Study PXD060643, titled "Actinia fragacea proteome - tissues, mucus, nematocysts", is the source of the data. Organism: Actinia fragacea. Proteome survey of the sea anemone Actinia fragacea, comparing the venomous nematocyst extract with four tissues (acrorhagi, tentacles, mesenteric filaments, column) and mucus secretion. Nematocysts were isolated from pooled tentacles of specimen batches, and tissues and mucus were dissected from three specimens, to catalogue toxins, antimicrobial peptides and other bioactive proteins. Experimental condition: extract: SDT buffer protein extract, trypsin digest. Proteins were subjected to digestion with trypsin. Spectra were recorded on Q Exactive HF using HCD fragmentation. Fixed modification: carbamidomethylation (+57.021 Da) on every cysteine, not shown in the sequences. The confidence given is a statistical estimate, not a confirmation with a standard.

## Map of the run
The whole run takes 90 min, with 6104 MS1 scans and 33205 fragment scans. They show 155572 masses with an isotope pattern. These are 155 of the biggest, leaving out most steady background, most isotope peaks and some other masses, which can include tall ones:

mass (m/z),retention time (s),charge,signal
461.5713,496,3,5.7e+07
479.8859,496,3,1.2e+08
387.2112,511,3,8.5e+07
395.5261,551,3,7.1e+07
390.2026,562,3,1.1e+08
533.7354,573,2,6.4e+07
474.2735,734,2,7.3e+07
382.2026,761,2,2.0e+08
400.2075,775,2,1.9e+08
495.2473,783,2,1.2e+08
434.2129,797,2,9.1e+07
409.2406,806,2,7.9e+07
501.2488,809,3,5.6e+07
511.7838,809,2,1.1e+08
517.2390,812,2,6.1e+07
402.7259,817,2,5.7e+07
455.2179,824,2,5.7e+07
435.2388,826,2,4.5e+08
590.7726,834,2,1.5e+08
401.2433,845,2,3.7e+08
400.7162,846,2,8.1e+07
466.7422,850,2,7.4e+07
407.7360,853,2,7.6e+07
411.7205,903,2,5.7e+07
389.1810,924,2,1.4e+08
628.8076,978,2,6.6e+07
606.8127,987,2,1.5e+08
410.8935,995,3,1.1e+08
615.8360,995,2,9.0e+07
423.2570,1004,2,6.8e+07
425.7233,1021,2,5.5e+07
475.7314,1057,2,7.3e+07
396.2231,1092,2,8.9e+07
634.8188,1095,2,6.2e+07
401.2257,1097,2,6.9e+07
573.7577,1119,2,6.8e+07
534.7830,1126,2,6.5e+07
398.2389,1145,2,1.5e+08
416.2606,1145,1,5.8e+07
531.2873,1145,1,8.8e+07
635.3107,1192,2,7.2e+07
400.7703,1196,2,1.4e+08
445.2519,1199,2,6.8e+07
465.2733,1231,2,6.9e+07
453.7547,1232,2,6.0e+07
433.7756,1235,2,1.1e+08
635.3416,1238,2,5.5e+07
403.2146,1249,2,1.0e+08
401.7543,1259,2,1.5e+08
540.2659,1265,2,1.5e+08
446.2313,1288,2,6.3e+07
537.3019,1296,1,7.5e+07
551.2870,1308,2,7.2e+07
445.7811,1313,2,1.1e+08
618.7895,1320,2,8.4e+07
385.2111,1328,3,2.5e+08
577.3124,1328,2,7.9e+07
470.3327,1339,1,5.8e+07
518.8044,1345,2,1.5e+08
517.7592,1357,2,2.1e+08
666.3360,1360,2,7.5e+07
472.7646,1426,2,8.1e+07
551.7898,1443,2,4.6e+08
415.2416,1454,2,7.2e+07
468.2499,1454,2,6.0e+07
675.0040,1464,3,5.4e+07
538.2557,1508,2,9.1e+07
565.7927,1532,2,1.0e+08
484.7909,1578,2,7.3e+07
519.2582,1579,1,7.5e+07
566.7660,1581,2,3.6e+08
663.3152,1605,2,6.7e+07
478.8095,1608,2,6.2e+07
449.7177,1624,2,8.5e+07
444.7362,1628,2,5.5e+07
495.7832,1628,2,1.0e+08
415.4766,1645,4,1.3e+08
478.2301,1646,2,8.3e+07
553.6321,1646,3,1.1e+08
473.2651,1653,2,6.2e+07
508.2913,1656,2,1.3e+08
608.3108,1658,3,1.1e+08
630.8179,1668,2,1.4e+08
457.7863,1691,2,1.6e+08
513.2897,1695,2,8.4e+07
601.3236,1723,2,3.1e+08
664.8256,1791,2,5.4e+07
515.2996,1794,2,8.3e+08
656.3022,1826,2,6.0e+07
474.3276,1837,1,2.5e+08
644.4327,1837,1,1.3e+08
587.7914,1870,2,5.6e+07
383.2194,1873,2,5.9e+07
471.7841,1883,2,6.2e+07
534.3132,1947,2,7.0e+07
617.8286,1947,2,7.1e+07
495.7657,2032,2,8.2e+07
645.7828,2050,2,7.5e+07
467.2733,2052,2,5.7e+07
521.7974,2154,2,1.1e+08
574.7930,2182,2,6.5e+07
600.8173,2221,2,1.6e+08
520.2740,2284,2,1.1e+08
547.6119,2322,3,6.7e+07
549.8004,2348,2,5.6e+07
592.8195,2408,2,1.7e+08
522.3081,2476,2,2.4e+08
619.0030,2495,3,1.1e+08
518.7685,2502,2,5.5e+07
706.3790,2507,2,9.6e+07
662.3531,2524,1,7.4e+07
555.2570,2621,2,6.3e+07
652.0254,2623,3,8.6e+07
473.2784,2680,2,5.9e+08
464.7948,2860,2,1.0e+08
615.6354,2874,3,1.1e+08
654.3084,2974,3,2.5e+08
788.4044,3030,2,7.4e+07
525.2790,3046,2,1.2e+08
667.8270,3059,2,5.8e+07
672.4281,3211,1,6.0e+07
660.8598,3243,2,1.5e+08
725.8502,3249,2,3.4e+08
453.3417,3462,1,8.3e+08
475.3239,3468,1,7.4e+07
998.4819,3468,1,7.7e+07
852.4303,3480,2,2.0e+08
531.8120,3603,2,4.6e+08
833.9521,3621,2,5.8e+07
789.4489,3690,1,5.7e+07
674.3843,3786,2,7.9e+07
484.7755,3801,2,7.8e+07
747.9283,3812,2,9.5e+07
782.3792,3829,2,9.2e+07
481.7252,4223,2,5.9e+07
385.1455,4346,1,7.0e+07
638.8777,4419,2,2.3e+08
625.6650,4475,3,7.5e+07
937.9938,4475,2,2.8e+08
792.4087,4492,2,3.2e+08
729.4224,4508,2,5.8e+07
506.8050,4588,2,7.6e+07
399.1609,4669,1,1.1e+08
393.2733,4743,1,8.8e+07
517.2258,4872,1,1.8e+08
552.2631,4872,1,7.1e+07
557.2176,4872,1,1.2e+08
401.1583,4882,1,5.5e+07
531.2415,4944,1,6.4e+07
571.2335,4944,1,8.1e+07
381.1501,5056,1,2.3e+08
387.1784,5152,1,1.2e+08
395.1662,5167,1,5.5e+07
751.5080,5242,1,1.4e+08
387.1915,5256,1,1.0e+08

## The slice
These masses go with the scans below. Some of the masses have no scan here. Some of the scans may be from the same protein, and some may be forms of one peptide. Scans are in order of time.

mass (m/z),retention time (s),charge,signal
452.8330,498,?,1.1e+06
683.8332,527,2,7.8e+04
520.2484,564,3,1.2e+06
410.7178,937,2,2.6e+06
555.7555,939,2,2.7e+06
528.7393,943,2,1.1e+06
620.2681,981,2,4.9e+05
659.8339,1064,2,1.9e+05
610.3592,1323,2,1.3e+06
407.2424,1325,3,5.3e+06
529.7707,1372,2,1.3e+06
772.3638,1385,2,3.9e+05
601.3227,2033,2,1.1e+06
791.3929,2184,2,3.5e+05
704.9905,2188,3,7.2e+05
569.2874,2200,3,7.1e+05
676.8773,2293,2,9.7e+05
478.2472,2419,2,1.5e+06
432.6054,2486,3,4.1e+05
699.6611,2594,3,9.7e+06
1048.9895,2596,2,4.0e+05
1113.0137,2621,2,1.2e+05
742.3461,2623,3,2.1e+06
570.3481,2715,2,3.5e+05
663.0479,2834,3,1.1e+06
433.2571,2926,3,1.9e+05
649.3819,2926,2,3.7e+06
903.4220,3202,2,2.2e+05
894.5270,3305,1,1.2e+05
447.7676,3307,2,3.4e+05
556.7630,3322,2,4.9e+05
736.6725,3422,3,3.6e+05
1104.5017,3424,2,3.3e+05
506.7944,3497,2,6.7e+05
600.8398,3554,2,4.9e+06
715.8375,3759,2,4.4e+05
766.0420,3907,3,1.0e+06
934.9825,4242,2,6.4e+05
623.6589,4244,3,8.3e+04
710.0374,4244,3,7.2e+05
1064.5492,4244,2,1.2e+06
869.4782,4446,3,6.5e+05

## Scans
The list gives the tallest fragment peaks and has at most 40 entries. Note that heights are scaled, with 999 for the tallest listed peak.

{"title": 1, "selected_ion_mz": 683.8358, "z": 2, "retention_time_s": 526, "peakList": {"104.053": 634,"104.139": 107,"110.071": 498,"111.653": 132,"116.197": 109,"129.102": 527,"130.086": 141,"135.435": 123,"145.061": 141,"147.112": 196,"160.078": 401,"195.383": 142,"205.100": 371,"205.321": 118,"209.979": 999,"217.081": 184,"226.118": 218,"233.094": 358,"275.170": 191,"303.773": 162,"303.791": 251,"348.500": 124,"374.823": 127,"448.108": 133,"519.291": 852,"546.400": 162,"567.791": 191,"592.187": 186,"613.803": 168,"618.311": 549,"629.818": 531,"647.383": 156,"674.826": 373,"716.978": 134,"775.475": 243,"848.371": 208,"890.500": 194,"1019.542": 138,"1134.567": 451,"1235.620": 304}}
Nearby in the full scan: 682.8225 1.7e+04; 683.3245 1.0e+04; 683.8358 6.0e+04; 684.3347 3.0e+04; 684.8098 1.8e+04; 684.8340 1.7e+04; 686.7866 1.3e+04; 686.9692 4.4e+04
Best match: MTDEDKKPFQK
Certainty: confident
Source protein: High mobility group protein B1-like isoform X1 (LOC116287348, A0A6P8HBL0, Actinia tenebrosa)
Peaks accounted for:
Imm-M	104.053
y1-H2O	129.102
y1-NH3	130.086
y1	147.112
a2	205.100
internal TD	217.081
b2	233.094
y2	275.170
y4	519.291
y9(2+)	567.791
b5	592.187
y10(2+)	618.311
y5	647.383
precursor-H2O(2+)	674.826
y6	775.475
b7	848.371
y7	890.500
y8	1019.542
y9	1134.567
y10	1235.620

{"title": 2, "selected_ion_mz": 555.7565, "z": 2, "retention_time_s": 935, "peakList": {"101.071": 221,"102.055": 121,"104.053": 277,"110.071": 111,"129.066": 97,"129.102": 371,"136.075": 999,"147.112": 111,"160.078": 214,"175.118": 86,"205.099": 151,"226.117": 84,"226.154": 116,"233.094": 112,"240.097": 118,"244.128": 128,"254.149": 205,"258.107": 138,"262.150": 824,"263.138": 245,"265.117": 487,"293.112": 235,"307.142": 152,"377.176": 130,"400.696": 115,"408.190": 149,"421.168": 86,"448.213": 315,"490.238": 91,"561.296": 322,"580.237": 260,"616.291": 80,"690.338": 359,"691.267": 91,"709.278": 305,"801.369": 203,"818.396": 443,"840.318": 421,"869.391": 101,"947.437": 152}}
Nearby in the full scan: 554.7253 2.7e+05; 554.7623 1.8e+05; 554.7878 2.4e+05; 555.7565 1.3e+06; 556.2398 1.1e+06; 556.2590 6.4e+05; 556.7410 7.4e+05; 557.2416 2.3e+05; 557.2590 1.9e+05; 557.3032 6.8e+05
Best match: MTDEDKKPF
Certainty: unlikely
Not ruled out: YVNDSSSPNK [unlikely]
Another sequence also explains some of the peaks.
Source protein: High mobility group protein B1-like isoform X1 (LOC116287348, A0A6P8HBL0, Actinia tenebrosa), if the peptide is right
Peaks accounted for under the best match:
Imm-E	102.055
Imm-M	104.053
a2	205.099
b2	233.094
y2	263.138
y8(2+)	490.238

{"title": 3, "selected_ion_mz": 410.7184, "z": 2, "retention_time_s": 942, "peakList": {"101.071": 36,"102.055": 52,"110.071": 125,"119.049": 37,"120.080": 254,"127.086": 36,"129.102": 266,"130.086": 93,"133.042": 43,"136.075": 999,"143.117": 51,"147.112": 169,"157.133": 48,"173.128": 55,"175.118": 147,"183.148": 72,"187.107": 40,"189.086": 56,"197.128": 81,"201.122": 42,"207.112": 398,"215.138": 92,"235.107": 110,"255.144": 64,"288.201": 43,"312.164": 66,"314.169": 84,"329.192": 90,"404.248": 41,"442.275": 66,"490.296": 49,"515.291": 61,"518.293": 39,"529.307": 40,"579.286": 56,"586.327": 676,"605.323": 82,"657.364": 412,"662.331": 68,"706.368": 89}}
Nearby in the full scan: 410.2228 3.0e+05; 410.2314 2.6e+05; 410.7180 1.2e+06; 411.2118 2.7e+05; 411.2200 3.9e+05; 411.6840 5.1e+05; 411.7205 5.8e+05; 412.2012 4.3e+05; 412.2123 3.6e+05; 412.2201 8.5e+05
Best match: YAGSLGPR
Certainty: confident
Source protein: Uncharacterized protein LOC116303199 (LOC116303199, A0A6P8IQL5, Actinia tenebrosa)
Peaks accounted for:
Imm-Y	136.075
internal SL-CO	173.128
y1	175.118
internal SL	201.122
a2	207.112
b2	235.107
y2-NH3	255.144
y3-NH3	312.164
y3	329.192
y4	442.275
y5	529.307
y6	586.327
y7	657.364

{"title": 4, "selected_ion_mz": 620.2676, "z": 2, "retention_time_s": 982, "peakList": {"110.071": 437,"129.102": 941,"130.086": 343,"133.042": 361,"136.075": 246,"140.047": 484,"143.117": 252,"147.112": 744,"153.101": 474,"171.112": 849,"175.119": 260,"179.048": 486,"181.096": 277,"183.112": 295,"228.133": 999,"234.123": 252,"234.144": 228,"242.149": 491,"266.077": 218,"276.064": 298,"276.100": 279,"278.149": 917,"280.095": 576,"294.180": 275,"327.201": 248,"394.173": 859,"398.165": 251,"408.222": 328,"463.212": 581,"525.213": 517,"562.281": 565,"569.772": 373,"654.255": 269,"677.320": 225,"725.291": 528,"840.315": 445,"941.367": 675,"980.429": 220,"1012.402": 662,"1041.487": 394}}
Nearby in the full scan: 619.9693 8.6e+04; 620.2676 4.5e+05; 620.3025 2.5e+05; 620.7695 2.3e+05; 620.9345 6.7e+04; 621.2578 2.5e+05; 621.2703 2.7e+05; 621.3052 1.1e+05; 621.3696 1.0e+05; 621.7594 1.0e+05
Best match: GAVATDAEMCSK
Certainty: confident
Source protein: Glutathione hydrolase 1 proenzyme-like (LOC116294740, A0A6P8I069, Actinia tenebrosa)
Peaks accounted for:
y1-H2O	129.102
y1-NH3	130.086
Imm-C(cam)	133.042
y1	147.112
b3	228.133
y2	234.144
internal AVA	242.149
y3	394.173
y4	525.213
y5	654.255
y6	725.291
y7	840.315
y8	941.367
y9	1012.402

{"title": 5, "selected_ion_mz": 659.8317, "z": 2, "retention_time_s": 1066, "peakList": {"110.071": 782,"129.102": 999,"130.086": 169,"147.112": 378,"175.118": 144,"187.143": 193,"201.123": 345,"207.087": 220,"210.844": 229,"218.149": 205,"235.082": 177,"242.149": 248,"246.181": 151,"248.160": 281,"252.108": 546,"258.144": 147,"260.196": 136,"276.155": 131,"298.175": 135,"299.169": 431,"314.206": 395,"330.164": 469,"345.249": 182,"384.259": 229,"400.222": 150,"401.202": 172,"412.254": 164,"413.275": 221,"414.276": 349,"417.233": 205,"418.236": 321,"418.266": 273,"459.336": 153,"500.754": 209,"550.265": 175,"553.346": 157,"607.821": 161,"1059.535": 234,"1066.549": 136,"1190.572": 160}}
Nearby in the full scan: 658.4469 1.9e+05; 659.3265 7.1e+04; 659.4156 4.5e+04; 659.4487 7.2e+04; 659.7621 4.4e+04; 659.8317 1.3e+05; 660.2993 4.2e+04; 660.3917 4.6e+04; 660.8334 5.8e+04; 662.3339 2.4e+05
Best match: no reliable match

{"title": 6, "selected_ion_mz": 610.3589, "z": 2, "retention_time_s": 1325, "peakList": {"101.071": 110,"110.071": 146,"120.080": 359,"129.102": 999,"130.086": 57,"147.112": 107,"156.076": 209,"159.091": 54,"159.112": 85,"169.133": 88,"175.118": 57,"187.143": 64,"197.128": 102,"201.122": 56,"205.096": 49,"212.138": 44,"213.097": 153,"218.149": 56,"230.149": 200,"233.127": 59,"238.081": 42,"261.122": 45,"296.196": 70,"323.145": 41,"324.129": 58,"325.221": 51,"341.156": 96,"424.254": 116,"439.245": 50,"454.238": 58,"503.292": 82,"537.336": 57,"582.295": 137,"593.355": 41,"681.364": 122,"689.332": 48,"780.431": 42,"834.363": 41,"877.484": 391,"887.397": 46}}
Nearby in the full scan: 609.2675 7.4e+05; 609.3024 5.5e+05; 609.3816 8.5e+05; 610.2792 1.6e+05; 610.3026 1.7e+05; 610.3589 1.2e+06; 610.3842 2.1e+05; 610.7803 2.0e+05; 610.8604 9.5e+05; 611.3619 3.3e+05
Best match: LTKPVVGAIQGH
Certainty: confident
Source protein: Uncharacterized protein LOC116295133 (LOC116295133, A0A6P8I1G1, Actinia tenebrosa)
Peaks accounted for:
Imm-Q	101.071
Imm-H	110.071
y1	156.076
a2	187.143
b2-H2O	197.128
y2	213.097
internal PVV	296.196
y3-H2O	323.145
y3-NH3	324.129
b3-H2O	325.221
y3	341.156
internal PVVGA	424.254
y9(2+)	439.245
y4	454.238
y10(2+)	503.292
internal PVVGAI	537.336
y6	582.295
y7	681.364
y8	780.431
y9	877.484

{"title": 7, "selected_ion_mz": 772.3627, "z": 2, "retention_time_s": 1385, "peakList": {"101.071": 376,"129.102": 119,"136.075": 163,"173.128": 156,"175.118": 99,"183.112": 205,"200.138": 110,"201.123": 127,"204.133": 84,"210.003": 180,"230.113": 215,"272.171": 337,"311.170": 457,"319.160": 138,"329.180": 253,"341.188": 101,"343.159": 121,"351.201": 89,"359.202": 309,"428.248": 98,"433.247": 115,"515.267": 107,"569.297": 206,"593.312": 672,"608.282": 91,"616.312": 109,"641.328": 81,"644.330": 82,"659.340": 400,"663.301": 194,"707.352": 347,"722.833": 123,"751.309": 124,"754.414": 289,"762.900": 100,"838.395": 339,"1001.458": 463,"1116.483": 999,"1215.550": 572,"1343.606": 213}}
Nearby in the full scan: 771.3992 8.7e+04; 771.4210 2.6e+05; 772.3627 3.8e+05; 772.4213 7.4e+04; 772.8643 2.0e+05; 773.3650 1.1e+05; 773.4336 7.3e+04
Best match: VTQVDYMNPHSPR
Certainty: probable
Source protein: Uncharacterized protein LOC116303199 (LOC116303199, A0A6P8IQL5, Actinia tenebrosa)
Peaks accounted for:
Imm-Q	101.071
Imm-Y	136.075
a2	173.128
y1	175.118
b2-H2O	183.112
b2	201.123
internal TQ	230.113
y2	272.171
b3-H2O	311.170
b3	329.180
y3-H2O	341.188
internal QVD	343.159
y3	359.202
b4	428.248
y5	593.312
y10(2+)	608.282
y11-H2O(2+)	663.301
y6	707.352
y12(2+)	722.833
y7	838.395
y8	1001.458
y9	1116.483
y10	1215.550
y11	1343.606

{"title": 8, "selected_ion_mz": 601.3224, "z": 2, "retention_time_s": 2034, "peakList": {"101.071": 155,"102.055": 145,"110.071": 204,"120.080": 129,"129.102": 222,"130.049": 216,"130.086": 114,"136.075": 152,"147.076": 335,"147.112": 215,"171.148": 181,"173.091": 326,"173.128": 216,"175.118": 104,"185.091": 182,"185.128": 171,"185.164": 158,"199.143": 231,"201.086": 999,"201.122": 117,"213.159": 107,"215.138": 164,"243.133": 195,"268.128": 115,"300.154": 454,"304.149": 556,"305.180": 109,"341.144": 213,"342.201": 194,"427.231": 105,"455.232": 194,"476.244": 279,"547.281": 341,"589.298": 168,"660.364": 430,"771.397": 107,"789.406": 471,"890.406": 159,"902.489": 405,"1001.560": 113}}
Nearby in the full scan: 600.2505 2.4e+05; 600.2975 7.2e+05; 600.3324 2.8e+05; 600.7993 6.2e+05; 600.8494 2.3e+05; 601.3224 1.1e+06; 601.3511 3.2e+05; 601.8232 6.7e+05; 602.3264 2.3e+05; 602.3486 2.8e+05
Best match: AEVLELAGNASK
Certainty: confident
Source protein: Histone H2A (LOC116306884, A0A6P8IZD9, Actinia tenebrosa)
Peaks accounted for:
Imm-E	102.055
y1-H2O	129.102
y1-NH3	130.086
y1	147.112
a2	173.091
internal LA	185.128
internal VL-CO	185.164
b2	201.086
internal VL	213.159
internal LE-CO	215.138
internal LE	243.133
b3	300.154
y3	305.180
internal EVL	342.201
y5	476.244
y6	547.281
y7	660.364
y8-H2O	771.397
y8	789.406
y9	902.489
y10	1001.560

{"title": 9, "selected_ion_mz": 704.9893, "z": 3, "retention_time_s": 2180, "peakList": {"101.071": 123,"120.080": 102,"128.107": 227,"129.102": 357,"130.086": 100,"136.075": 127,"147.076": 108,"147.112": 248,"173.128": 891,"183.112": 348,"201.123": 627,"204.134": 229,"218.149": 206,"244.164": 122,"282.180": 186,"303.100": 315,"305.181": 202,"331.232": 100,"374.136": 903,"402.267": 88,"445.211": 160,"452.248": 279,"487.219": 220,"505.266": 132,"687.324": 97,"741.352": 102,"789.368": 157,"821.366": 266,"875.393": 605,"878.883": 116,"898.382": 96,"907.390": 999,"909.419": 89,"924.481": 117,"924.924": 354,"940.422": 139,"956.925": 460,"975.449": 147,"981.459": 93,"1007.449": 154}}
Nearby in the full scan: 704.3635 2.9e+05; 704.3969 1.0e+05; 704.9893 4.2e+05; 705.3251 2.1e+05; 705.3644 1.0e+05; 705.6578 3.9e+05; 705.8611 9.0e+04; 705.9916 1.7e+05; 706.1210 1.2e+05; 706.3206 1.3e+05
Best match: VTVGDCNTERP(+15.99)GMIDFTGK
Certainty: possible
Not ruled out: VTVGDCNTERPGM(+15.99)IDFTGK [unlikely]
Same sequence; the site is what is uncertain.
Source protein: Acyl-CoA-binding protein-like (LOC116298362, A0A6P8I5E6, Actinia tenebrosa)
Peaks accounted for under the best match:
Imm-F	120.080
y1-H2O	129.102
y1-NH3	130.086
y1	147.112
a2	173.128
b2-H2O	183.112
b2	201.123
y2	204.134
b3-H2O	282.180
y3	305.181
y4	452.248
y13(2+)	741.352
y14(2+)	821.366
y15(2+)	878.883
y16-H2O(2+)	898.382
y16(2+)	907.390
y17(2+)	956.925
y9	981.459
y18(2+)	1007.449

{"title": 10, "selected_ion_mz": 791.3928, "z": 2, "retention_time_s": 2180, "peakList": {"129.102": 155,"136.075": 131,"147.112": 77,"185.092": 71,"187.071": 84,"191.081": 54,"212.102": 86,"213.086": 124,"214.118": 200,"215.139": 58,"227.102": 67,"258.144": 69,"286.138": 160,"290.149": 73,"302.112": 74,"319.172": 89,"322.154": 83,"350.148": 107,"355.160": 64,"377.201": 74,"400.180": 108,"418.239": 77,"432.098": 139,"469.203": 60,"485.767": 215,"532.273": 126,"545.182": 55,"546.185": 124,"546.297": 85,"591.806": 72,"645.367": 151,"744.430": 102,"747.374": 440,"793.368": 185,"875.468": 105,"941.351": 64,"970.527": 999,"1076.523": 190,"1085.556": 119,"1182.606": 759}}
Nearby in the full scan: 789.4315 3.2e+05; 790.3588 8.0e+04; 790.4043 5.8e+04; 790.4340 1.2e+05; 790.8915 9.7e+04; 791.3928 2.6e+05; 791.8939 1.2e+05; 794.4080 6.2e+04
Best match: ADVNPDPEVVQVGSR
Certainty: confident
Source protein: Uncharacterized protein LOC116303199 (LOC116303199, A0A6P8IQL5, Actinia tenebrosa)
Peaks accounted for:
internal PD-CO	185.092
b2	187.071
internal NP	212.102
internal PD	213.086
internal VN	214.118
internal PE	227.102
a3	258.144
b3	286.138
y3	319.172
b4	400.180
y4	418.239
y9(2+)	485.767
y5	546.297
y11(2+)	591.806
y6	645.367
y7	744.430
y9	970.527
y10	1085.556
y11	1182.606

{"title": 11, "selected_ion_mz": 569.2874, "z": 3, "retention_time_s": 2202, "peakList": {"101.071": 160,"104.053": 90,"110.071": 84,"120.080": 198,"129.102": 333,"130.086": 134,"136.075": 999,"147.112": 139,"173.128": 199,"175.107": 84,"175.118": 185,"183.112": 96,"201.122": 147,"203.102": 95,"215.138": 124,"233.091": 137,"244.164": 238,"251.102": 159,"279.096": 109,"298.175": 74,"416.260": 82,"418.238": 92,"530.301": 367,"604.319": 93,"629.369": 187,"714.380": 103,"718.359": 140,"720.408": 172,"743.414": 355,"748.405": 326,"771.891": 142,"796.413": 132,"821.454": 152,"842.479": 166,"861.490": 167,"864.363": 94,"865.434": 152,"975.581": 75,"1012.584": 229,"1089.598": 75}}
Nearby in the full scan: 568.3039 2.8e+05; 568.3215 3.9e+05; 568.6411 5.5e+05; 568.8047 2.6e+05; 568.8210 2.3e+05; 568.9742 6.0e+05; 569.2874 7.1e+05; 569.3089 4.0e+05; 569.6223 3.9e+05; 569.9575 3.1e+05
Best match: YDDGDKGLVNVNQLR
Certainty: confident
Source protein: Uncharacterized protein LOC116303199 (LOC116303199, A0A6P8IQL5, Actinia tenebrosa)
Peaks accounted for:
Imm-Q	101.071
Imm-Y	136.075
y1	175.118
a2	251.102
b2	279.096
y3	416.260
y4	530.301
y5	629.369
y13(2+)	714.380
y6	743.414
y14(2+)	771.891
y7	842.479
b8	864.363
y9	1012.584

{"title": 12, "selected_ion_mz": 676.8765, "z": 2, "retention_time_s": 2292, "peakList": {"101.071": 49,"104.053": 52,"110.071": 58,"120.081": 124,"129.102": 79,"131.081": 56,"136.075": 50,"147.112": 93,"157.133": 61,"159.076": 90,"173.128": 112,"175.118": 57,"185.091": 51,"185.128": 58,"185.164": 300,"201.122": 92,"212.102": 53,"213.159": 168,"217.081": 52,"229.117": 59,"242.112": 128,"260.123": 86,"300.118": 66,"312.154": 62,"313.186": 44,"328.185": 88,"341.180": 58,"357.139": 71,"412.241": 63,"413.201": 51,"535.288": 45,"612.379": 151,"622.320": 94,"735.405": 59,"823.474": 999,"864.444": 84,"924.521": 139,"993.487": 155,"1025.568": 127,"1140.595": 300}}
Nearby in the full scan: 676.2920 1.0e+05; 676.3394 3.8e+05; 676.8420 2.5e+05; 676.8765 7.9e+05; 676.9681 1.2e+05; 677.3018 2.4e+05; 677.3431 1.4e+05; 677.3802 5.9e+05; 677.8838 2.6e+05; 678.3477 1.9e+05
Best match: VLDTTPNPGLVAR
Certainty: confident
Source protein: Uncharacterized protein LOC116303199 (LOC116303199, A0A6P8IQL5, Actinia tenebrosa)
Peaks accounted for:
y1	175.118
a2	185.164
internal LD-CO	201.122
internal PN	212.102
b2	213.159
internal DT	217.081
internal LD	229.117
b3	328.185
y8(2+)	412.241
y6	612.379
y8	823.474
y9	924.521
y10	1025.568
y11	1140.595

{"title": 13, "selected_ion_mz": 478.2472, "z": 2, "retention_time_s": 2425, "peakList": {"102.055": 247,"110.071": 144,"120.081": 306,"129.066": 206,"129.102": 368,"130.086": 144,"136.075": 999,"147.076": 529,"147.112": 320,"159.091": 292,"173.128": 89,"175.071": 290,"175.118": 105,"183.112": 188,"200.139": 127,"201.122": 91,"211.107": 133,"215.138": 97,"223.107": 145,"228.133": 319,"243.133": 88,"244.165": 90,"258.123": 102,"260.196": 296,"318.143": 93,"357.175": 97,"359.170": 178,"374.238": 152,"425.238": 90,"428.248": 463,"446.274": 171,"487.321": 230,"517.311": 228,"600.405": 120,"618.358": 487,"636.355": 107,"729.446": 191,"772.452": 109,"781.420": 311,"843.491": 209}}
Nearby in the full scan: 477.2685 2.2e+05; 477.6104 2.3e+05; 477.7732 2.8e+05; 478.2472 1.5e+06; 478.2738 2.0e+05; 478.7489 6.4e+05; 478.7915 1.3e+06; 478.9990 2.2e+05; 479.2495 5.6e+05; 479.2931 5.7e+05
Best match: no confident match

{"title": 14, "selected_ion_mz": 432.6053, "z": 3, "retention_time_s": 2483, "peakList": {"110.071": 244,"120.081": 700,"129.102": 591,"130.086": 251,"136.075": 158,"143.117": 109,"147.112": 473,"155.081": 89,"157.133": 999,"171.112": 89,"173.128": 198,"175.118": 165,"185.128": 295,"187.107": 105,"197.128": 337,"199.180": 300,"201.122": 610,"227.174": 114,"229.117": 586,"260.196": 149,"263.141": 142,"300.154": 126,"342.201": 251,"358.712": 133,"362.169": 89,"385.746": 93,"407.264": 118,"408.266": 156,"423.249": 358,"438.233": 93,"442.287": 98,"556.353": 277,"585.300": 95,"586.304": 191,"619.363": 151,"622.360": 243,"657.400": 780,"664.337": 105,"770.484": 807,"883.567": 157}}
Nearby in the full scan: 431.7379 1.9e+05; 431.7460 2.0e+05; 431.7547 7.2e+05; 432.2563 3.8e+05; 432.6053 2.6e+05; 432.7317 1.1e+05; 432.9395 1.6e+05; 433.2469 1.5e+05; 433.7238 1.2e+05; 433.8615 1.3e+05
Best match: ALDLIITGRPVK
Certainty: confident
Source protein: Uncharacterized protein LOC116295133 (LOC116295133, A0A6P8I1G1, Actinia tenebrosa)
Peaks accounted for:
y1-H2O	129.102
y1-NH3	130.086
y1	147.112
a2	157.133
b2	185.128
b3	300.154
internal LDL	342.201
y7(2+)	385.746
y8(2+)	442.287
y5	556.353
y6	657.400
y7	770.484
y8	883.567

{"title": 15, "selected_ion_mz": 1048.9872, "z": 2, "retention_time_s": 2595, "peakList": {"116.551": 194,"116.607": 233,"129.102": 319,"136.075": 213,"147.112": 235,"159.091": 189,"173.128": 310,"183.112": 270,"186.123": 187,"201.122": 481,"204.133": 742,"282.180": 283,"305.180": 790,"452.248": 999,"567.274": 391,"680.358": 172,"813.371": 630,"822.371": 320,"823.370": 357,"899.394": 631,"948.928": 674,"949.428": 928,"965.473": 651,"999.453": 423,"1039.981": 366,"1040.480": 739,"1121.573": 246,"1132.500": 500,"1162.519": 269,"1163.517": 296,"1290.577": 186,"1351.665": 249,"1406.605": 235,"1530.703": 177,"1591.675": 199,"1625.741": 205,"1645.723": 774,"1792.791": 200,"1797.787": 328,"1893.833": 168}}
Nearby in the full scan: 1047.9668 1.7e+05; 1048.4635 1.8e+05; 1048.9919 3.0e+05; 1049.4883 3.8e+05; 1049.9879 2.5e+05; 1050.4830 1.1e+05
Best match: VTVGDCNTERPGMIDFTGK
Certainty: confident
Source protein: Acyl-CoA-binding protein-like (LOC116298362, A0A6P8I5E6, Actinia tenebrosa)
Peaks accounted for:
y1-H2O	129.102
y1	147.112
a2	173.128
b2-H2O	183.112
y2-H2O	186.123
b2	201.122
y2	204.133
b3-H2O	282.180
y3	305.180
y4	452.248
y5	567.274
y6	680.358
y14(2+)	813.371
b15(2+)	823.370
y16(2+)	899.394
y17(2+)	948.928
y17(2+) 13C	949.428
y9	965.473
y18(2+)	999.453
precursor-H2O(2+)	1039.981
precursor-NH3(2+)	1040.480
y10	1121.573
b10	1132.500
y12	1351.665
b14	1530.703
y14	1625.741
b15	1645.723
b16	1792.791
y16	1797.787
b17	1893.833

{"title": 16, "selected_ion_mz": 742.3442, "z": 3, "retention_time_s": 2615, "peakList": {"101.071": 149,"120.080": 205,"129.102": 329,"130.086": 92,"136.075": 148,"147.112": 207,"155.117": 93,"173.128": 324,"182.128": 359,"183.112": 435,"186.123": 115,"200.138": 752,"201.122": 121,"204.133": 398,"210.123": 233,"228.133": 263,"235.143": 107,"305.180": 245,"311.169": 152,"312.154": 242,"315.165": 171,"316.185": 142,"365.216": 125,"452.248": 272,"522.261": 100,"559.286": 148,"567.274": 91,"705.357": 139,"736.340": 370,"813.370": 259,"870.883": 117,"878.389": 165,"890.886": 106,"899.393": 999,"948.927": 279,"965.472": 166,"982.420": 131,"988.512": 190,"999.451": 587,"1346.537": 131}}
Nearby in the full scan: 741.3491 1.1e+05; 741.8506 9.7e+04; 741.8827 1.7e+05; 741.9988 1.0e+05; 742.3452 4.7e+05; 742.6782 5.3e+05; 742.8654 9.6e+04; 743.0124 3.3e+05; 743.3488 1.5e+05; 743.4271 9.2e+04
Compared with scan 15, the neutral mass is about 128.05 Da heavier. Recurring here: that scan's y3, y4, y5, y9, y14(2+), y16(2+), y17(2+) and y18(2+).
Best match: QVTVGDCNTERPGMIDFTGK
Certainty: confident
Source protein: Acyl-CoA-binding protein-like (LOC116298362, A0A6P8I5E6, Actinia tenebrosa)
Peaks accounted for:
a1	101.071
Imm-F	120.080
y1-H2O	129.102
y1-NH3	130.086
y1	147.112
internal VT-CO	173.128
internal VT-H2O	183.112
y2-H2O	186.123
a2	200.138
internal VT	201.122
y2	204.133
b2-H2O	210.123
b2	228.133
y3	305.180
b3-H2O	311.169
b3-NH3	312.154
y4	452.248
y5	567.274
precursor-H2O(3+)	736.340
y14(2+)	813.370
y15(2+)	870.883
b16-H2O(2+)	878.389
y16-NH3(2+)	890.886
y16(2+)	899.393
y17(2+)	948.927
y9	965.472
y18(2+)	999.451

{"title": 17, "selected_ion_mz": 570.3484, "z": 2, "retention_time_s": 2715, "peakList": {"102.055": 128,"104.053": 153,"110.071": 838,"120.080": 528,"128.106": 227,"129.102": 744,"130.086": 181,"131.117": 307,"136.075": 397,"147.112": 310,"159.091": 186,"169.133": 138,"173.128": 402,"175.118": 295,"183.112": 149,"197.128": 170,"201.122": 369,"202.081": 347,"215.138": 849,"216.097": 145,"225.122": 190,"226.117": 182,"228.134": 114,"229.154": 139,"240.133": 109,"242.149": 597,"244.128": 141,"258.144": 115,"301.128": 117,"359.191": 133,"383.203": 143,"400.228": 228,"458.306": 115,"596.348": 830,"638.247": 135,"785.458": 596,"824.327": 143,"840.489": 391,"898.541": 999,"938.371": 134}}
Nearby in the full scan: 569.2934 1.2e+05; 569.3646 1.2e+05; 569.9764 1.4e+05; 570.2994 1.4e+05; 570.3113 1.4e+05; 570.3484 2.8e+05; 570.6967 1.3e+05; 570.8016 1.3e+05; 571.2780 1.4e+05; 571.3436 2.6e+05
Best match: IQLGGNVVALR
Certainty: probable
Source protein: Uncharacterized protein LOC116303199 (LOC116303199, A0A6P8IQL5, Actinia tenebrosa)
Peaks accounted for:
y1	175.118
b2-NH3	225.122
internal LGG	228.134
b2	242.149
y4	458.306
y8	785.458
y9	898.541

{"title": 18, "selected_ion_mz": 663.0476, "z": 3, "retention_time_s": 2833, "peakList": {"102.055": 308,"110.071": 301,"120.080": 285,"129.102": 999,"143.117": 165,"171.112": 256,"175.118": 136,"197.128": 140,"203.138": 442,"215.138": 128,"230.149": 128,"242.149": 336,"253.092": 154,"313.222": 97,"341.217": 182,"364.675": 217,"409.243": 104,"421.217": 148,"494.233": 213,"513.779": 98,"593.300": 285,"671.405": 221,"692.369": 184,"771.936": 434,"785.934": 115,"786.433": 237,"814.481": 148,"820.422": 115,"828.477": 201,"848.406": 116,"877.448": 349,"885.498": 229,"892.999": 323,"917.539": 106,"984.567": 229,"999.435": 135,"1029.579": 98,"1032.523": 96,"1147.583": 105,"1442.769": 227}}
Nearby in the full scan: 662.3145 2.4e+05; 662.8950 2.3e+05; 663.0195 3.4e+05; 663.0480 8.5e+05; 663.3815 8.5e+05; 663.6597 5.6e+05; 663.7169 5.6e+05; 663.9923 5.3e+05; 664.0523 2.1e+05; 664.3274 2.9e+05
Best match: LTKPVVGAIQGHAVGGGLELA
Certainty: probable
Source protein: Uncharacterized protein LOC116295133 (LOC116295133, A0A6P8I1G1, Actinia tenebrosa)
Peaks accounted for:
Imm-E	102.055
Imm-H	110.071
b2-H2O	197.128
y2	203.138
b2	215.138
internal GAI	242.149
internal VGAI	341.217
b17(2+)	771.936
y9	786.433
b18(2+)	828.477
b19(2+)	892.999

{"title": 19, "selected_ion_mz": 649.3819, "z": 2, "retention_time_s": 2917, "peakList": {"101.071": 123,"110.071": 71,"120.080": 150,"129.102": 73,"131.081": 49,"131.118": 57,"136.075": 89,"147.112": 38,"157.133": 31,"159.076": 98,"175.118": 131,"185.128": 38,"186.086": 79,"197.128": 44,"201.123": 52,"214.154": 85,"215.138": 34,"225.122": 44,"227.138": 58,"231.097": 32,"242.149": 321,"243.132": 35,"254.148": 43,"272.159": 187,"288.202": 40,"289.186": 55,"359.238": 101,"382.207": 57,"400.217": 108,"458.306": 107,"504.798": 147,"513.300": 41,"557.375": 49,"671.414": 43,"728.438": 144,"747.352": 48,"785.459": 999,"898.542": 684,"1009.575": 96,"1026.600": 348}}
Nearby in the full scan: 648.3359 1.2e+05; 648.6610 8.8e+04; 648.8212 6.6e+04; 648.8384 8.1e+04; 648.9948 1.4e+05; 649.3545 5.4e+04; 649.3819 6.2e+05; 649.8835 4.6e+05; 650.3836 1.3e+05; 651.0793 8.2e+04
Against scan 17, the neutral mass is about 158.07 Da heavier. The peaks in common include that scan's y1, y4, y8 and y9. Moved by the same mass: scan 17's b2 to 400.217 (b4 here).
Best match: SAIQLGGNVVALR
Certainty: confident
Source protein: Uncharacterized protein LOC116303199 (LOC116303199, A0A6P8IQL5, Actinia tenebrosa)
Peaks accounted for:
Imm-Q	101.071
a2	131.081
internal AI-CO	157.133
b2	159.076
y1	175.118
internal AI	185.128
internal IQ-CO	214.154
internal IQ	242.149
b3-H2O	254.148
b3	272.159
y2	288.202
y3	359.238
b4-H2O	382.207
b4	400.217
y4	458.306
b5	513.300
y5	557.375
y6	671.414
y7	728.438
y8	785.459
y9	898.542
y10-NH3	1009.575
y10	1026.600

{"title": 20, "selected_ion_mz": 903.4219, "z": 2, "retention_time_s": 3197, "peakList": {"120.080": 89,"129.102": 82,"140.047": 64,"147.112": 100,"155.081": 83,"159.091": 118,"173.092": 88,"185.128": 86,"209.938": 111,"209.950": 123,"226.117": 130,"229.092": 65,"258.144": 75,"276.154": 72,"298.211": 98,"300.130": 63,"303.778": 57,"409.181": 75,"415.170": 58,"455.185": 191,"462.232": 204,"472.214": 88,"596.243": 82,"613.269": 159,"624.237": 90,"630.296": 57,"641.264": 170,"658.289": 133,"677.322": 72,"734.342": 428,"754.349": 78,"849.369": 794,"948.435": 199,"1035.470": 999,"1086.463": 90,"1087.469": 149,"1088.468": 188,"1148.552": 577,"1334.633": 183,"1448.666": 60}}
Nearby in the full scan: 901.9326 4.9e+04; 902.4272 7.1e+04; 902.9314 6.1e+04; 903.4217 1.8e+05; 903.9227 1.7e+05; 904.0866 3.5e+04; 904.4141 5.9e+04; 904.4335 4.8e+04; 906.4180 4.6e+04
Best match: ATANNWISVN(+0.98)GGSAWEK
Certainty: confident
Source protein: Neutral and basic amino acid transport protein rBAT-like (LOC116304662, A0A6P8ITS1, Actinia tenebrosa)
Peaks accounted for:
y1-H2O	129.102
y1	147.112
b2-H2O	155.081
Imm-W	159.091
b2	173.092
b3-H2O	226.117
internal NN	229.092
y2-H2O	258.144
y2	276.154
internal ANN	300.130
internal NNW	415.170
b5-NH3	455.185
y3	462.232
b5	472.214
a6	630.296
b6-NH3	641.264
b6	658.289
y6	677.322
y7	734.342
b7-NH3	754.349
y8	849.369
y9	948.435
y10	1035.470
y11	1148.552
y12	1334.633
y13	1448.666

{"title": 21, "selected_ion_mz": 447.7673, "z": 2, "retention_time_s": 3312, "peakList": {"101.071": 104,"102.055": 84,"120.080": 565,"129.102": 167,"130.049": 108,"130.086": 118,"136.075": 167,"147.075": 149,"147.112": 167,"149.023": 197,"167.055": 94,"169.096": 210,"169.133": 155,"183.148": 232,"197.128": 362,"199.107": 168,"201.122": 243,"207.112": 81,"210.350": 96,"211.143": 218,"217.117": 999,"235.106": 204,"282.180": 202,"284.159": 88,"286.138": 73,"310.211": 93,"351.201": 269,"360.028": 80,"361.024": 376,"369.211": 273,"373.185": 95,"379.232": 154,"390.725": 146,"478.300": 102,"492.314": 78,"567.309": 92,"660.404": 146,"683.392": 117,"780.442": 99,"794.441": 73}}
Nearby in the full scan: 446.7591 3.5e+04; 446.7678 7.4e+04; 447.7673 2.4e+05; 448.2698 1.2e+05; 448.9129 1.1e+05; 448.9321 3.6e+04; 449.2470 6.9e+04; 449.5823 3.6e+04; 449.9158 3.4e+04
Best match: VPLPALSPT
Certainty: confident
Source protein: Acetyltransferase component of pyruvate dehydrogenase complex (LOC116297632, A0A6P8I1U6, Actinia tenebrosa)
Peaks accounted for:
y1-H2O	102.055
a2	169.133
b2	197.128
y2-H2O	199.107
y2	217.117
internal LPA	282.180
y3-H2O	286.138
b3	310.211
internal PALS	369.211
internal PLPA	379.232
b5	478.300
y6-H2O	567.309
b7-H2O	660.404

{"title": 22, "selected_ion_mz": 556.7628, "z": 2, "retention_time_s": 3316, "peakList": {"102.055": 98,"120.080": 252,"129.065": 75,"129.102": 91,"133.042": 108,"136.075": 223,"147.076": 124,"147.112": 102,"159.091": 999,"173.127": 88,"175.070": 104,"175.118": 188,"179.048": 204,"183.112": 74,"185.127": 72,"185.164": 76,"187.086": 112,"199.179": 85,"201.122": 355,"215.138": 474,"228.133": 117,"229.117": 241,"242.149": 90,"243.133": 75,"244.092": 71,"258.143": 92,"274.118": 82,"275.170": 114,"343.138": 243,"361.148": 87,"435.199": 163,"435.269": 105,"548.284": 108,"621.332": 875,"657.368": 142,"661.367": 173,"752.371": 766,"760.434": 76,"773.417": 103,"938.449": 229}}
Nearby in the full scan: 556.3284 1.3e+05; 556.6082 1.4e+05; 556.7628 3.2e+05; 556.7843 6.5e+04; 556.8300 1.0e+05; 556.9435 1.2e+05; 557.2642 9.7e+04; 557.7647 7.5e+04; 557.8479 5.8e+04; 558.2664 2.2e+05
Best match: SSWMGEFIR
Certainty: confident
Source protein: Acetyltransferase component of pyruvate dehydrogenase complex (LOC116297632, A0A6P8I1U6, Actinia tenebrosa)
Peaks accounted for:
Imm-E	102.055
Imm-F	120.080
a2	147.076
Imm-W	159.091
b2	175.070
y1	175.118
internal SW	274.118
b3-H2O	343.138
b3	361.148
y3	435.269
y5	621.332
y6	752.371
y7	938.449

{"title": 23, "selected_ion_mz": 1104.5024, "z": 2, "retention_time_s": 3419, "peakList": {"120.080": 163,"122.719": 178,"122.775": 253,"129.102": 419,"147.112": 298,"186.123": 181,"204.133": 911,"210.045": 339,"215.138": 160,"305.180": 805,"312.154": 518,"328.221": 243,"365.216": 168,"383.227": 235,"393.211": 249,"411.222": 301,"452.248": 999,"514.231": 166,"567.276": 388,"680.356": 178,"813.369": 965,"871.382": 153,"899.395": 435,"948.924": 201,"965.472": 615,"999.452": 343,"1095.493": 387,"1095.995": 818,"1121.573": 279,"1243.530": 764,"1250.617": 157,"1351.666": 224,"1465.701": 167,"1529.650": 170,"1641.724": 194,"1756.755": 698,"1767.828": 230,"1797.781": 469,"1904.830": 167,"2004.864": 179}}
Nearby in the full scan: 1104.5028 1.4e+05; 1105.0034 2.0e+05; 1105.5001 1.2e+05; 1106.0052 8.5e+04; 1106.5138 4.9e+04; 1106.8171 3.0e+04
Compared with scan 16, this peptide measures about 17.02 Da lighter. Shared peaks include scan 16's y3, y4, y5, y9, y14(2+), y16(2+), y17(2+) and y18(2+).
Best match: (-17.03)-QVTVGDCNTERPGMIDFTGK
Certainty: confident
Source protein: Acyl-CoA-binding protein-like (LOC116298362, A0A6P8I5E6, Actinia tenebrosa)
Peaks accounted for:
Imm-F	120.080
y1-H2O	129.102
y1	147.112
y2-H2O	186.123
y2	204.133
y3	305.180
b3	312.154
a4	383.227
b4-H2O	393.211
b4	411.222
y4	452.248
internal PGMID	514.231
y5	567.276
y6	680.356
y14(2+)	813.369
y16(2+)	899.395
y17(2+)	948.924
y9	965.472
y18(2+)	999.452
precursor-H2O(2+)	1095.493
precursor-NH3(2+)	1095.995
y10	1121.573
b11	1243.530
y11	1250.617
y12	1351.666
y13	1465.701
b15	1641.724
b16	1756.755
y16	1797.781
b18	2004.864

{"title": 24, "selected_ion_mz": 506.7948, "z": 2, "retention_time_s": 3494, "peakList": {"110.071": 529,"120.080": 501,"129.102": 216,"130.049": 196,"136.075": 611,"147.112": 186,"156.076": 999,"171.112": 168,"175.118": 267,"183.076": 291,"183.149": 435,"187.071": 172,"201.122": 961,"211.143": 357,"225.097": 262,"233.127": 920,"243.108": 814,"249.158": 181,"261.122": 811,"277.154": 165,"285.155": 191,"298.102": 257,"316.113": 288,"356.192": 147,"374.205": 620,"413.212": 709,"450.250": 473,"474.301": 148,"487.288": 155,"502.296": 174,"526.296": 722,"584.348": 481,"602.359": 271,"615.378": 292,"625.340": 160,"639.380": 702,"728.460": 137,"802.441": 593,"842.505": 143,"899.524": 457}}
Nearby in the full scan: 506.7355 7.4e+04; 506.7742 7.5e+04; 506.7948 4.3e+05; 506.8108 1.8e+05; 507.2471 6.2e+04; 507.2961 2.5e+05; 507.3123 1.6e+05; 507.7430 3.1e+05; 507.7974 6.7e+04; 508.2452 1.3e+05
Best match: LPYLIGLSH
Certainty: confident
Source protein: Uncharacterized protein LOC116295133 (LOC116295133, A0A6P8I1G1, Actinia tenebrosa)
Peaks accounted for:
Imm-H	110.071
Imm-Y	136.075
y1	156.076
internal IG	171.112
a2	183.149
internal LS	201.122
b2	211.143
y2-H2O	225.097
internal PY-CO	233.127
y2	243.108
internal YL-CO	249.158
internal PY	261.122
internal YL	277.154
y3	356.192
b3	374.205
y4	413.212
y8(2+)	450.250
b4	487.288
y5	526.296
y6	639.380
y7	802.441

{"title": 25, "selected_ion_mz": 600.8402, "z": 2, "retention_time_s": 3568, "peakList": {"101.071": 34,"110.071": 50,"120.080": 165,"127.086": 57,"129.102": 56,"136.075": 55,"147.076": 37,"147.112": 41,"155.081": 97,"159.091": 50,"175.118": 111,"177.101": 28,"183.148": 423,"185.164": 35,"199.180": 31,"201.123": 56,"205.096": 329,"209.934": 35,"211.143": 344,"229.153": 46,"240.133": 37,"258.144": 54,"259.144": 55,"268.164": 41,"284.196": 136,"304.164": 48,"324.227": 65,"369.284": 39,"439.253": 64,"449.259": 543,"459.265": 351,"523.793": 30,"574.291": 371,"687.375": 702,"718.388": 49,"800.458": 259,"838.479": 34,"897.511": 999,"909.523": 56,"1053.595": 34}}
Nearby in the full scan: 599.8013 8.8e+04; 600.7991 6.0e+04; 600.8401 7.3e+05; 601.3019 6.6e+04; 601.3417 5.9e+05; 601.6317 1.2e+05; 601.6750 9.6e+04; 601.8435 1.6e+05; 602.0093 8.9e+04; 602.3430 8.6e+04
Best match: FGVPLLDGGAVR
Certainty: confident
Source protein: Uncharacterized protein LOC116295133 (LOC116295133, A0A6P8I1G1, Actinia tenebrosa)
Peaks accounted for:
Imm-F	120.080
y1	175.118
a2	177.101
internal PL-CO	183.148
b2	205.096
internal PL	211.143
b3	304.164
internal PLL	324.227
internal PLLD	439.253
y9(2+)	449.259
y5	459.265
y6	574.291
y7	687.375
y8	800.458
y9	897.511
y11	1053.595

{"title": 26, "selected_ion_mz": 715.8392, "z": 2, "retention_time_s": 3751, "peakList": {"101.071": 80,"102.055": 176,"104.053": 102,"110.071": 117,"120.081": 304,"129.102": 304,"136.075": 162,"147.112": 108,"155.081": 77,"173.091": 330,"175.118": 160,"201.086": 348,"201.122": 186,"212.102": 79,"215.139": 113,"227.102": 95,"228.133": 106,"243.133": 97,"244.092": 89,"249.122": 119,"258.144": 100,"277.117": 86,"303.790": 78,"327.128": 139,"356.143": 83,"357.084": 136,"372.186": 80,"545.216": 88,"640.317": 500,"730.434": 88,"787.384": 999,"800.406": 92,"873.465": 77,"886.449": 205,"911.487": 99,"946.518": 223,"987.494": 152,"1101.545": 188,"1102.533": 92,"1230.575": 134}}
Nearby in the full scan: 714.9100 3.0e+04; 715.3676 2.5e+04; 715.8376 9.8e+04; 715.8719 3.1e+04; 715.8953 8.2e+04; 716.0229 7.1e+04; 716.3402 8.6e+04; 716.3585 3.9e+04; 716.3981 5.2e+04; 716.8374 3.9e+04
Best match: AEENTVFGFFNR
Certainty: confident
Source protein: Uncharacterized protein LOC116295133 (LOC116295133, A0A6P8I1G1, Actinia tenebrosa)
Peaks accounted for:
Imm-E	102.055
Imm-F	120.081
a2	173.091
y1	175.118
b2	201.086
internal TV	201.122
internal EN	244.092
b5	545.216
y5	640.317
y6	787.384
y7	886.449
y8	987.494
y9	1101.545
y10	1230.575

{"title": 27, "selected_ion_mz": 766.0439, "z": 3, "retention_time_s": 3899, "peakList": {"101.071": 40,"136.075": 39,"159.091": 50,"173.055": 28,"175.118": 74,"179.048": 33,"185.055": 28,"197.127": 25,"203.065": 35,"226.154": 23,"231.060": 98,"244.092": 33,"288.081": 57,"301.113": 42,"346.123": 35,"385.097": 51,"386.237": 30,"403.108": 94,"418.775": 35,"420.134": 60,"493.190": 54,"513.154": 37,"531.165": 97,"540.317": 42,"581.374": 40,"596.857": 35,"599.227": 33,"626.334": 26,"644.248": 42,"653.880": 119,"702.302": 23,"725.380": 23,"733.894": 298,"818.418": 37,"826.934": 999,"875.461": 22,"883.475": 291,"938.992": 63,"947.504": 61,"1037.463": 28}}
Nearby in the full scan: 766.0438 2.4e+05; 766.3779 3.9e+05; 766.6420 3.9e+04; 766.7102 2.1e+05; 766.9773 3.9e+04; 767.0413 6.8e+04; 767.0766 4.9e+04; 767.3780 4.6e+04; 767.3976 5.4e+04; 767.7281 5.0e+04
Best match: DDGDQIWCNLNEVRPVPLR
Certainty: confident
Source protein: Uncharacterized protein LOC116303199 (LOC116303199, A0A6P8IQL5, Actinia tenebrosa)
Peaks accounted for:
Imm-Q	101.071
Imm-W	159.091
internal DG	173.055
y1	175.118
internal PV	197.127
a2	203.065
b2	231.060
internal DQ	244.092
b3	288.081
internal GDQ	301.113
b4-H2O	385.097
b4	403.108
y7(2+)	418.775
b5-H2O	513.154
b5	531.165
y9(2+)	540.317
y5	581.374
y10(2+)	596.857
b6	644.248
y11(2+)	653.880
y12-NH3(2+)	725.380
y12(2+)	733.894
y13-NH3(2+)	818.418
y13(2+)	826.934
y14(2+)	883.475
y15-NH3(2+)	938.992
y15(2+)	947.504

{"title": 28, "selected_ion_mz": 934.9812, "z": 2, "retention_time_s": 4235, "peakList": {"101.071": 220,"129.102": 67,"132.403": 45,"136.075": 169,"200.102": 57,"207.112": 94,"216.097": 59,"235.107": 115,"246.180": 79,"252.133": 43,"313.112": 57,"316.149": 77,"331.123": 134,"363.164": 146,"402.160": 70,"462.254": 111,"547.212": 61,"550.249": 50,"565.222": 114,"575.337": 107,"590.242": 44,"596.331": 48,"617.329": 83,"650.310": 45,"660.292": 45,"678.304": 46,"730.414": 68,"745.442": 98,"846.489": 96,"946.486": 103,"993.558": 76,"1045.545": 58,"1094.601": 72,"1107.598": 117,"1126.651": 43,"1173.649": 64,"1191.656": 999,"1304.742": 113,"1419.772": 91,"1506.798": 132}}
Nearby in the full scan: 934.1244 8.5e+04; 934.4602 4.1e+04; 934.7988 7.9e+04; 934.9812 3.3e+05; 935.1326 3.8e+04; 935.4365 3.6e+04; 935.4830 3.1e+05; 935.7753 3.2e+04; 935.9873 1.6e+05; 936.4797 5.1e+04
Best match: YAQSDLPTFTGLITDVK
Certainty: confident
Source protein: Neutral and basic amino acid transport protein rBAT-like (LOC116304662, A0A6P8ITS1, Actinia tenebrosa)
Peaks accounted for:
Imm-Q	101.071
y1-H2O	129.102
Imm-Y	136.075
internal AQ	200.102
a2	207.112
internal QS	216.097
b2	235.107
y2	246.180
internal QSD-H2O	313.112
internal SDL	316.149
internal QSD	331.123
b3	363.164
internal AQSD	402.160
y4	462.254
b5-H2O	547.212
b5	565.222
y5	575.337
y11(2+)	596.331
internal PTFTGL	617.329
a6	650.310
b6-H2O	660.292
b6	678.304
y7	745.442
y8	846.489
y9	993.558
y10	1094.601
y11-H2O	1173.649
y11	1191.656
y12	1304.742
y13	1419.772
y14	1506.798

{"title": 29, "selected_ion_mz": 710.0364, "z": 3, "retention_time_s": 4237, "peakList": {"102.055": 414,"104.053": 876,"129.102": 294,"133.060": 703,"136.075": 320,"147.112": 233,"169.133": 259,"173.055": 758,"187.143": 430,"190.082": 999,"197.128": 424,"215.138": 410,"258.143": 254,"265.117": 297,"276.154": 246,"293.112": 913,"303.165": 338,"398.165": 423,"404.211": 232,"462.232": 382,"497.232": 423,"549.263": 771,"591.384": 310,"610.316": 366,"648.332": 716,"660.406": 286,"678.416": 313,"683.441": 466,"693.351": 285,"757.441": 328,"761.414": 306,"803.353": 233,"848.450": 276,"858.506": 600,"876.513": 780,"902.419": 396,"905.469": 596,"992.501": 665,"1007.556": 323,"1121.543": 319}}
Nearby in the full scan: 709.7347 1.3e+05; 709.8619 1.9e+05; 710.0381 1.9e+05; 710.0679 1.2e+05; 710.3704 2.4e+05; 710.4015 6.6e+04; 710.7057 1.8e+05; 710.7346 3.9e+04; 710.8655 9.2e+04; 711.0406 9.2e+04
Best match: VPLPALSPTMESGSIVSWEK
Certainty: confident
Source protein: Acetyltransferase component of pyruvate dehydrogenase complex (LOC116297632, A0A6P8I1U6, Actinia tenebrosa)
Peaks accounted for:
Imm-E	102.055
Imm-M	104.053
y1-H2O	129.102
y1	147.112
a2	169.133
b2	197.128
y2-H2O	258.143
y2	276.154
y3	462.232
y4	549.263
b6	591.384
y5	648.332
b7-H2O	660.406
b7	678.416
y6	761.414
y7	848.450
b9-H2O	858.506
b9	876.513
y8	905.469
y9	992.501
b10	1007.556
y10	1121.543

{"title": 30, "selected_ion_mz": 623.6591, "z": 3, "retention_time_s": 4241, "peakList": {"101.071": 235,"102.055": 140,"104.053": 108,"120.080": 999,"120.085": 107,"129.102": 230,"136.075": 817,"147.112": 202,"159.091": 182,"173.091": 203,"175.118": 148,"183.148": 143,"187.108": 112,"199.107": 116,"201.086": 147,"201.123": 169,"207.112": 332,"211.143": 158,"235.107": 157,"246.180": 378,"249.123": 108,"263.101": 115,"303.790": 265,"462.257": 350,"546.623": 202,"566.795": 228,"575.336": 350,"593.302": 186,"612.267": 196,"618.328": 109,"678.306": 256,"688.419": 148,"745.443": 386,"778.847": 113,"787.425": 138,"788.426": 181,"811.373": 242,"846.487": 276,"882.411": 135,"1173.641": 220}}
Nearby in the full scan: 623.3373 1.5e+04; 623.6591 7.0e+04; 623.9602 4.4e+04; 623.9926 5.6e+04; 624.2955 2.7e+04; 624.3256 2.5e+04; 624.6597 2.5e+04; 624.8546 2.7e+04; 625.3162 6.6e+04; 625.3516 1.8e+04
The same neutral mass as scan 28, at another charge and at about the same time. The peaks in common include scan 28's b2, b6, y2, y4, y5, y7 and y8.
Best match: YAQSDLPTFTGLITDVK
Certainty: confident
Source protein: Neutral and basic amino acid transport protein rBAT-like (LOC116304662, A0A6P8ITS1, Actinia tenebrosa)
Peaks accounted for:
Imm-Q	101.071
Imm-F	120.080
y1-H2O	129.102
Imm-Y	136.075
y1	147.112
internal LP-CO	183.148
internal PT	199.107
a2	207.112
internal LP	211.143
b2	235.107
y2	246.180
internal TF	249.123
y4	462.257
y5	575.336
b6	678.306
y6	688.419
y7	745.443
y8	846.487
y11-H2O	1173.641

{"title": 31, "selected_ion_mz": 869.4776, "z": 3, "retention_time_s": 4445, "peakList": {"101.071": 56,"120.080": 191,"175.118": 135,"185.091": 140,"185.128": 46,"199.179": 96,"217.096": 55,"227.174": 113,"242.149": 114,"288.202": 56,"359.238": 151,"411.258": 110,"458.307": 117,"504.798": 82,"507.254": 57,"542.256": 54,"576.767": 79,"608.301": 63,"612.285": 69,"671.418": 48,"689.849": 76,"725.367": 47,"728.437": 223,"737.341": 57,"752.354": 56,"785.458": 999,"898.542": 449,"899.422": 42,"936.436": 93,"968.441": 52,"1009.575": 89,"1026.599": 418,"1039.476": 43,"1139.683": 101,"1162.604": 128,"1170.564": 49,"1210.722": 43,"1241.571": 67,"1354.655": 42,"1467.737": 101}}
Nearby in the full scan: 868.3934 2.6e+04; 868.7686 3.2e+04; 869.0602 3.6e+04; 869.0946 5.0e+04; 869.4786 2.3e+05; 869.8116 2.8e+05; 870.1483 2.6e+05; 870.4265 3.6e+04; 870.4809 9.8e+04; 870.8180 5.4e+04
Against scan 19, this peptide measures about 1308.66 Da heavier. Shared peaks include that scan's y2, y3, y4, y6, y7, y8, y9 and y10. Shifted by that mass: scan 19's b2 to 1467.737 (b15 here).
Best match: LLPSPGPATEAQFSAIQLGGNVVALR
Certainty: confident
Source protein: Uncharacterized protein LOC116303199 (LOC116303199, A0A6P8IQL5, Actinia tenebrosa)
Peaks accounted for:
Imm-Q	101.071
Imm-F	120.080
y1	175.118
internal PS	185.091
internal AI	185.128
a2	199.179
b2	227.174
internal IQ	242.149
y2	288.202
y3	359.238
b4	411.258
y4	458.307
internal PSPGPA	507.254
y6	671.418
y7	728.437
y8	785.458
y9	898.542
y10-NH3	1009.575
y10	1026.599
y11	1139.683
b12	1162.604
y12	1210.722
b15	1467.737

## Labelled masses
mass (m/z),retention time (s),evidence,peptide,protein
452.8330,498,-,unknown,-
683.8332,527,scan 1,MTDEDKKPFQK,High mobility group protein B1-like isoform X1 (A0A6P8HBL0)
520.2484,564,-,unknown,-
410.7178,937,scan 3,YAGSLGPR,Uncharacterized protein LOC116303199 (A0A6P8IQL5)
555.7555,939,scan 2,MTDEDKKPF (only a guess),"High mobility group protein B1-like isoform X1 (A0A6P8HBL0), if the peptide is right"
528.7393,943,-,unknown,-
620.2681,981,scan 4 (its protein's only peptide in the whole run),GAVATDAEMCSK,Glutathione hydrolase 1 proenzyme-like (A0A6P8I069) (rests on one peptide)
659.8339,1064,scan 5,unknown,-
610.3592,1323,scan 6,LTKPVVGAIQGH,Uncharacterized protein LOC116295133 (A0A6P8I1G1)
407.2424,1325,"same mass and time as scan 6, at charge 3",LTKPVVGAIQGH,Uncharacterized protein LOC116295133 (A0A6P8I1G1)
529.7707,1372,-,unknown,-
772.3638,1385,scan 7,VTQVDYMNPHSPR,Uncharacterized protein LOC116303199 (A0A6P8IQL5)
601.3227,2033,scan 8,AEVLELAGNASK,Histone H2A (A0A6P8IZD9)
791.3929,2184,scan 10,ADVNPDPEVVQVGSR,Uncharacterized protein LOC116303199 (A0A6P8IQL5)
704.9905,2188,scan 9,VTVGDCNTERP(+15.99)GMIDFTGK (site uncertain),Acyl-CoA-binding protein-like (A0A6P8I5E6)
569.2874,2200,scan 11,YDDGDKGLVNVNQLR,Uncharacterized protein LOC116303199 (A0A6P8IQL5)
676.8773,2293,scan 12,VLDTTPNPGLVAR,Uncharacterized protein LOC116303199 (A0A6P8IQL5)
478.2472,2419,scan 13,unknown,-
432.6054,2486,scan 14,ALDLIITGRPVK,Uncharacterized protein LOC116295133 (A0A6P8I1G1)
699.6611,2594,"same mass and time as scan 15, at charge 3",VTVGDCNTERPGMIDFTGK,Acyl-CoA-binding protein-like (A0A6P8I5E6)
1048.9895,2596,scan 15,VTVGDCNTERPGMIDFTGK,Acyl-CoA-binding protein-like (A0A6P8I5E6)
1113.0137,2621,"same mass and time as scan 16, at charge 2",QVTVGDCNTERPGMIDFTGK,Acyl-CoA-binding protein-like (A0A6P8I5E6)
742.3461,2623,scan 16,QVTVGDCNTERPGMIDFTGK,Acyl-CoA-binding protein-like (A0A6P8I5E6)
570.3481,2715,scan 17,IQLGGNVVALR,Uncharacterized protein LOC116303199 (A0A6P8IQL5)
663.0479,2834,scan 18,LTKPVVGAIQGHAVGGGLELA,Uncharacterized protein LOC116295133 (A0A6P8I1G1)
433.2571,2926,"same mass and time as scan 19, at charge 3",SAIQLGGNVVALR,Uncharacterized protein LOC116303199 (A0A6P8IQL5)
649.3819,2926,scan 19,SAIQLGGNVVALR,Uncharacterized protein LOC116303199 (A0A6P8IQL5)
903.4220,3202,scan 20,ATANNWISVN(+0.98)GGSAWEK,Neutral and basic amino acid transport protein rBAT-like (A0A6P8ITS1)
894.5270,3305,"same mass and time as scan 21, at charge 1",VPLPALSPT,Acetyltransferase component of pyruvate dehydrogenase complex (A0A6P8I1U6)
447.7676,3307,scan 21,VPLPALSPT,Acetyltransferase component of pyruvate dehydrogenase complex (A0A6P8I1U6)
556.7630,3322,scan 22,SSWMGEFIR,Acetyltransferase component of pyruvate dehydrogenase complex (A0A6P8I1U6)
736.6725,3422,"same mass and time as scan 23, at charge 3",(-17.03)-QVTVGDCNTERPGMIDFTGK,Acyl-CoA-binding protein-like (A0A6P8I5E6)
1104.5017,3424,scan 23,(-17.03)-QVTVGDCNTERPGMIDFTGK,Acyl-CoA-binding protein-like (A0A6P8I5E6)
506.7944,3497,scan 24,LPYLIGLSH,Uncharacterized protein LOC116295133 (A0A6P8I1G1)
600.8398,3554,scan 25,FGVPLLDGGAVR,Uncharacterized protein LOC116295133 (A0A6P8I1G1)
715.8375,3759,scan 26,AEENTVFGFFNR,Uncharacterized protein LOC116295133 (A0A6P8I1G1)
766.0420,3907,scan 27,DDGDQIWCNLNEVRPVPLR,Uncharacterized protein LOC116303199 (A0A6P8IQL5)
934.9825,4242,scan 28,YAQSDLPTFTGLITDVK,Neutral and basic amino acid transport protein rBAT-like (A0A6P8ITS1)
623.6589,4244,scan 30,YAQSDLPTFTGLITDVK,Neutral and basic amino acid transport protein rBAT-like (A0A6P8ITS1)
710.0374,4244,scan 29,VPLPALSPTMESGSIVSWEK,Acetyltransferase component of pyruvate dehydrogenase complex (A0A6P8I1U6)
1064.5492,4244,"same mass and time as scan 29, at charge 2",VPLPALSPTMESGSIVSWEK,Acetyltransferase component of pyruvate dehydrogenase complex (A0A6P8I1U6)
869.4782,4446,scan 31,LLPSPGPATEAQFSAIQLGGNVVALR,Uncharacterized protein LOC116303199 (A0A6P8IQL5)

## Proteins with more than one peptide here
- Scans 3, 7, 10, 11, 12, 17, 19, 27 and 31: 9 peptides of Uncharacterized protein LOC116303199 (LOC116303199, A0A6P8IQL5, Actinia tenebrosa). These scans cover residues 46-53, 99-113, 254-266, 272-290, 458-470 and 506-546 of its 734 residues.
- Scans 6, 14, 18, 24, 25 and 26: 6 peptides of Uncharacterized protein LOC116295133 (LOC116295133, A0A6P8I1G1, Actinia tenebrosa). These scans cover residues 123-143, 151-162 and 164-196 of its 294 residues.
- Scans 9, 15, 16 and 23: 2 peptides of Acyl-CoA-binding protein-like (LOC116298362, A0A6P8I5E6, Actinia tenebrosa). These scans cover residues 33-52 of its 87 residues.
- Scans 20, 28 and 30: 2 peptides of Neutral and basic amino acid transport protein rBAT-like (LOC116304662, A0A6P8ITS1, Actinia tenebrosa). These scans cover residues 196-212 and 334-350 of its 568 residues.
- Scans 21, 22 and 29: 3 peptides of Acetyltransferase component of pyruvate dehydrogenase complex (LOC116297632, A0A6P8I1U6, Actinia tenebrosa). These scans cover residues 72-91 and 346-354 of its 498 residues.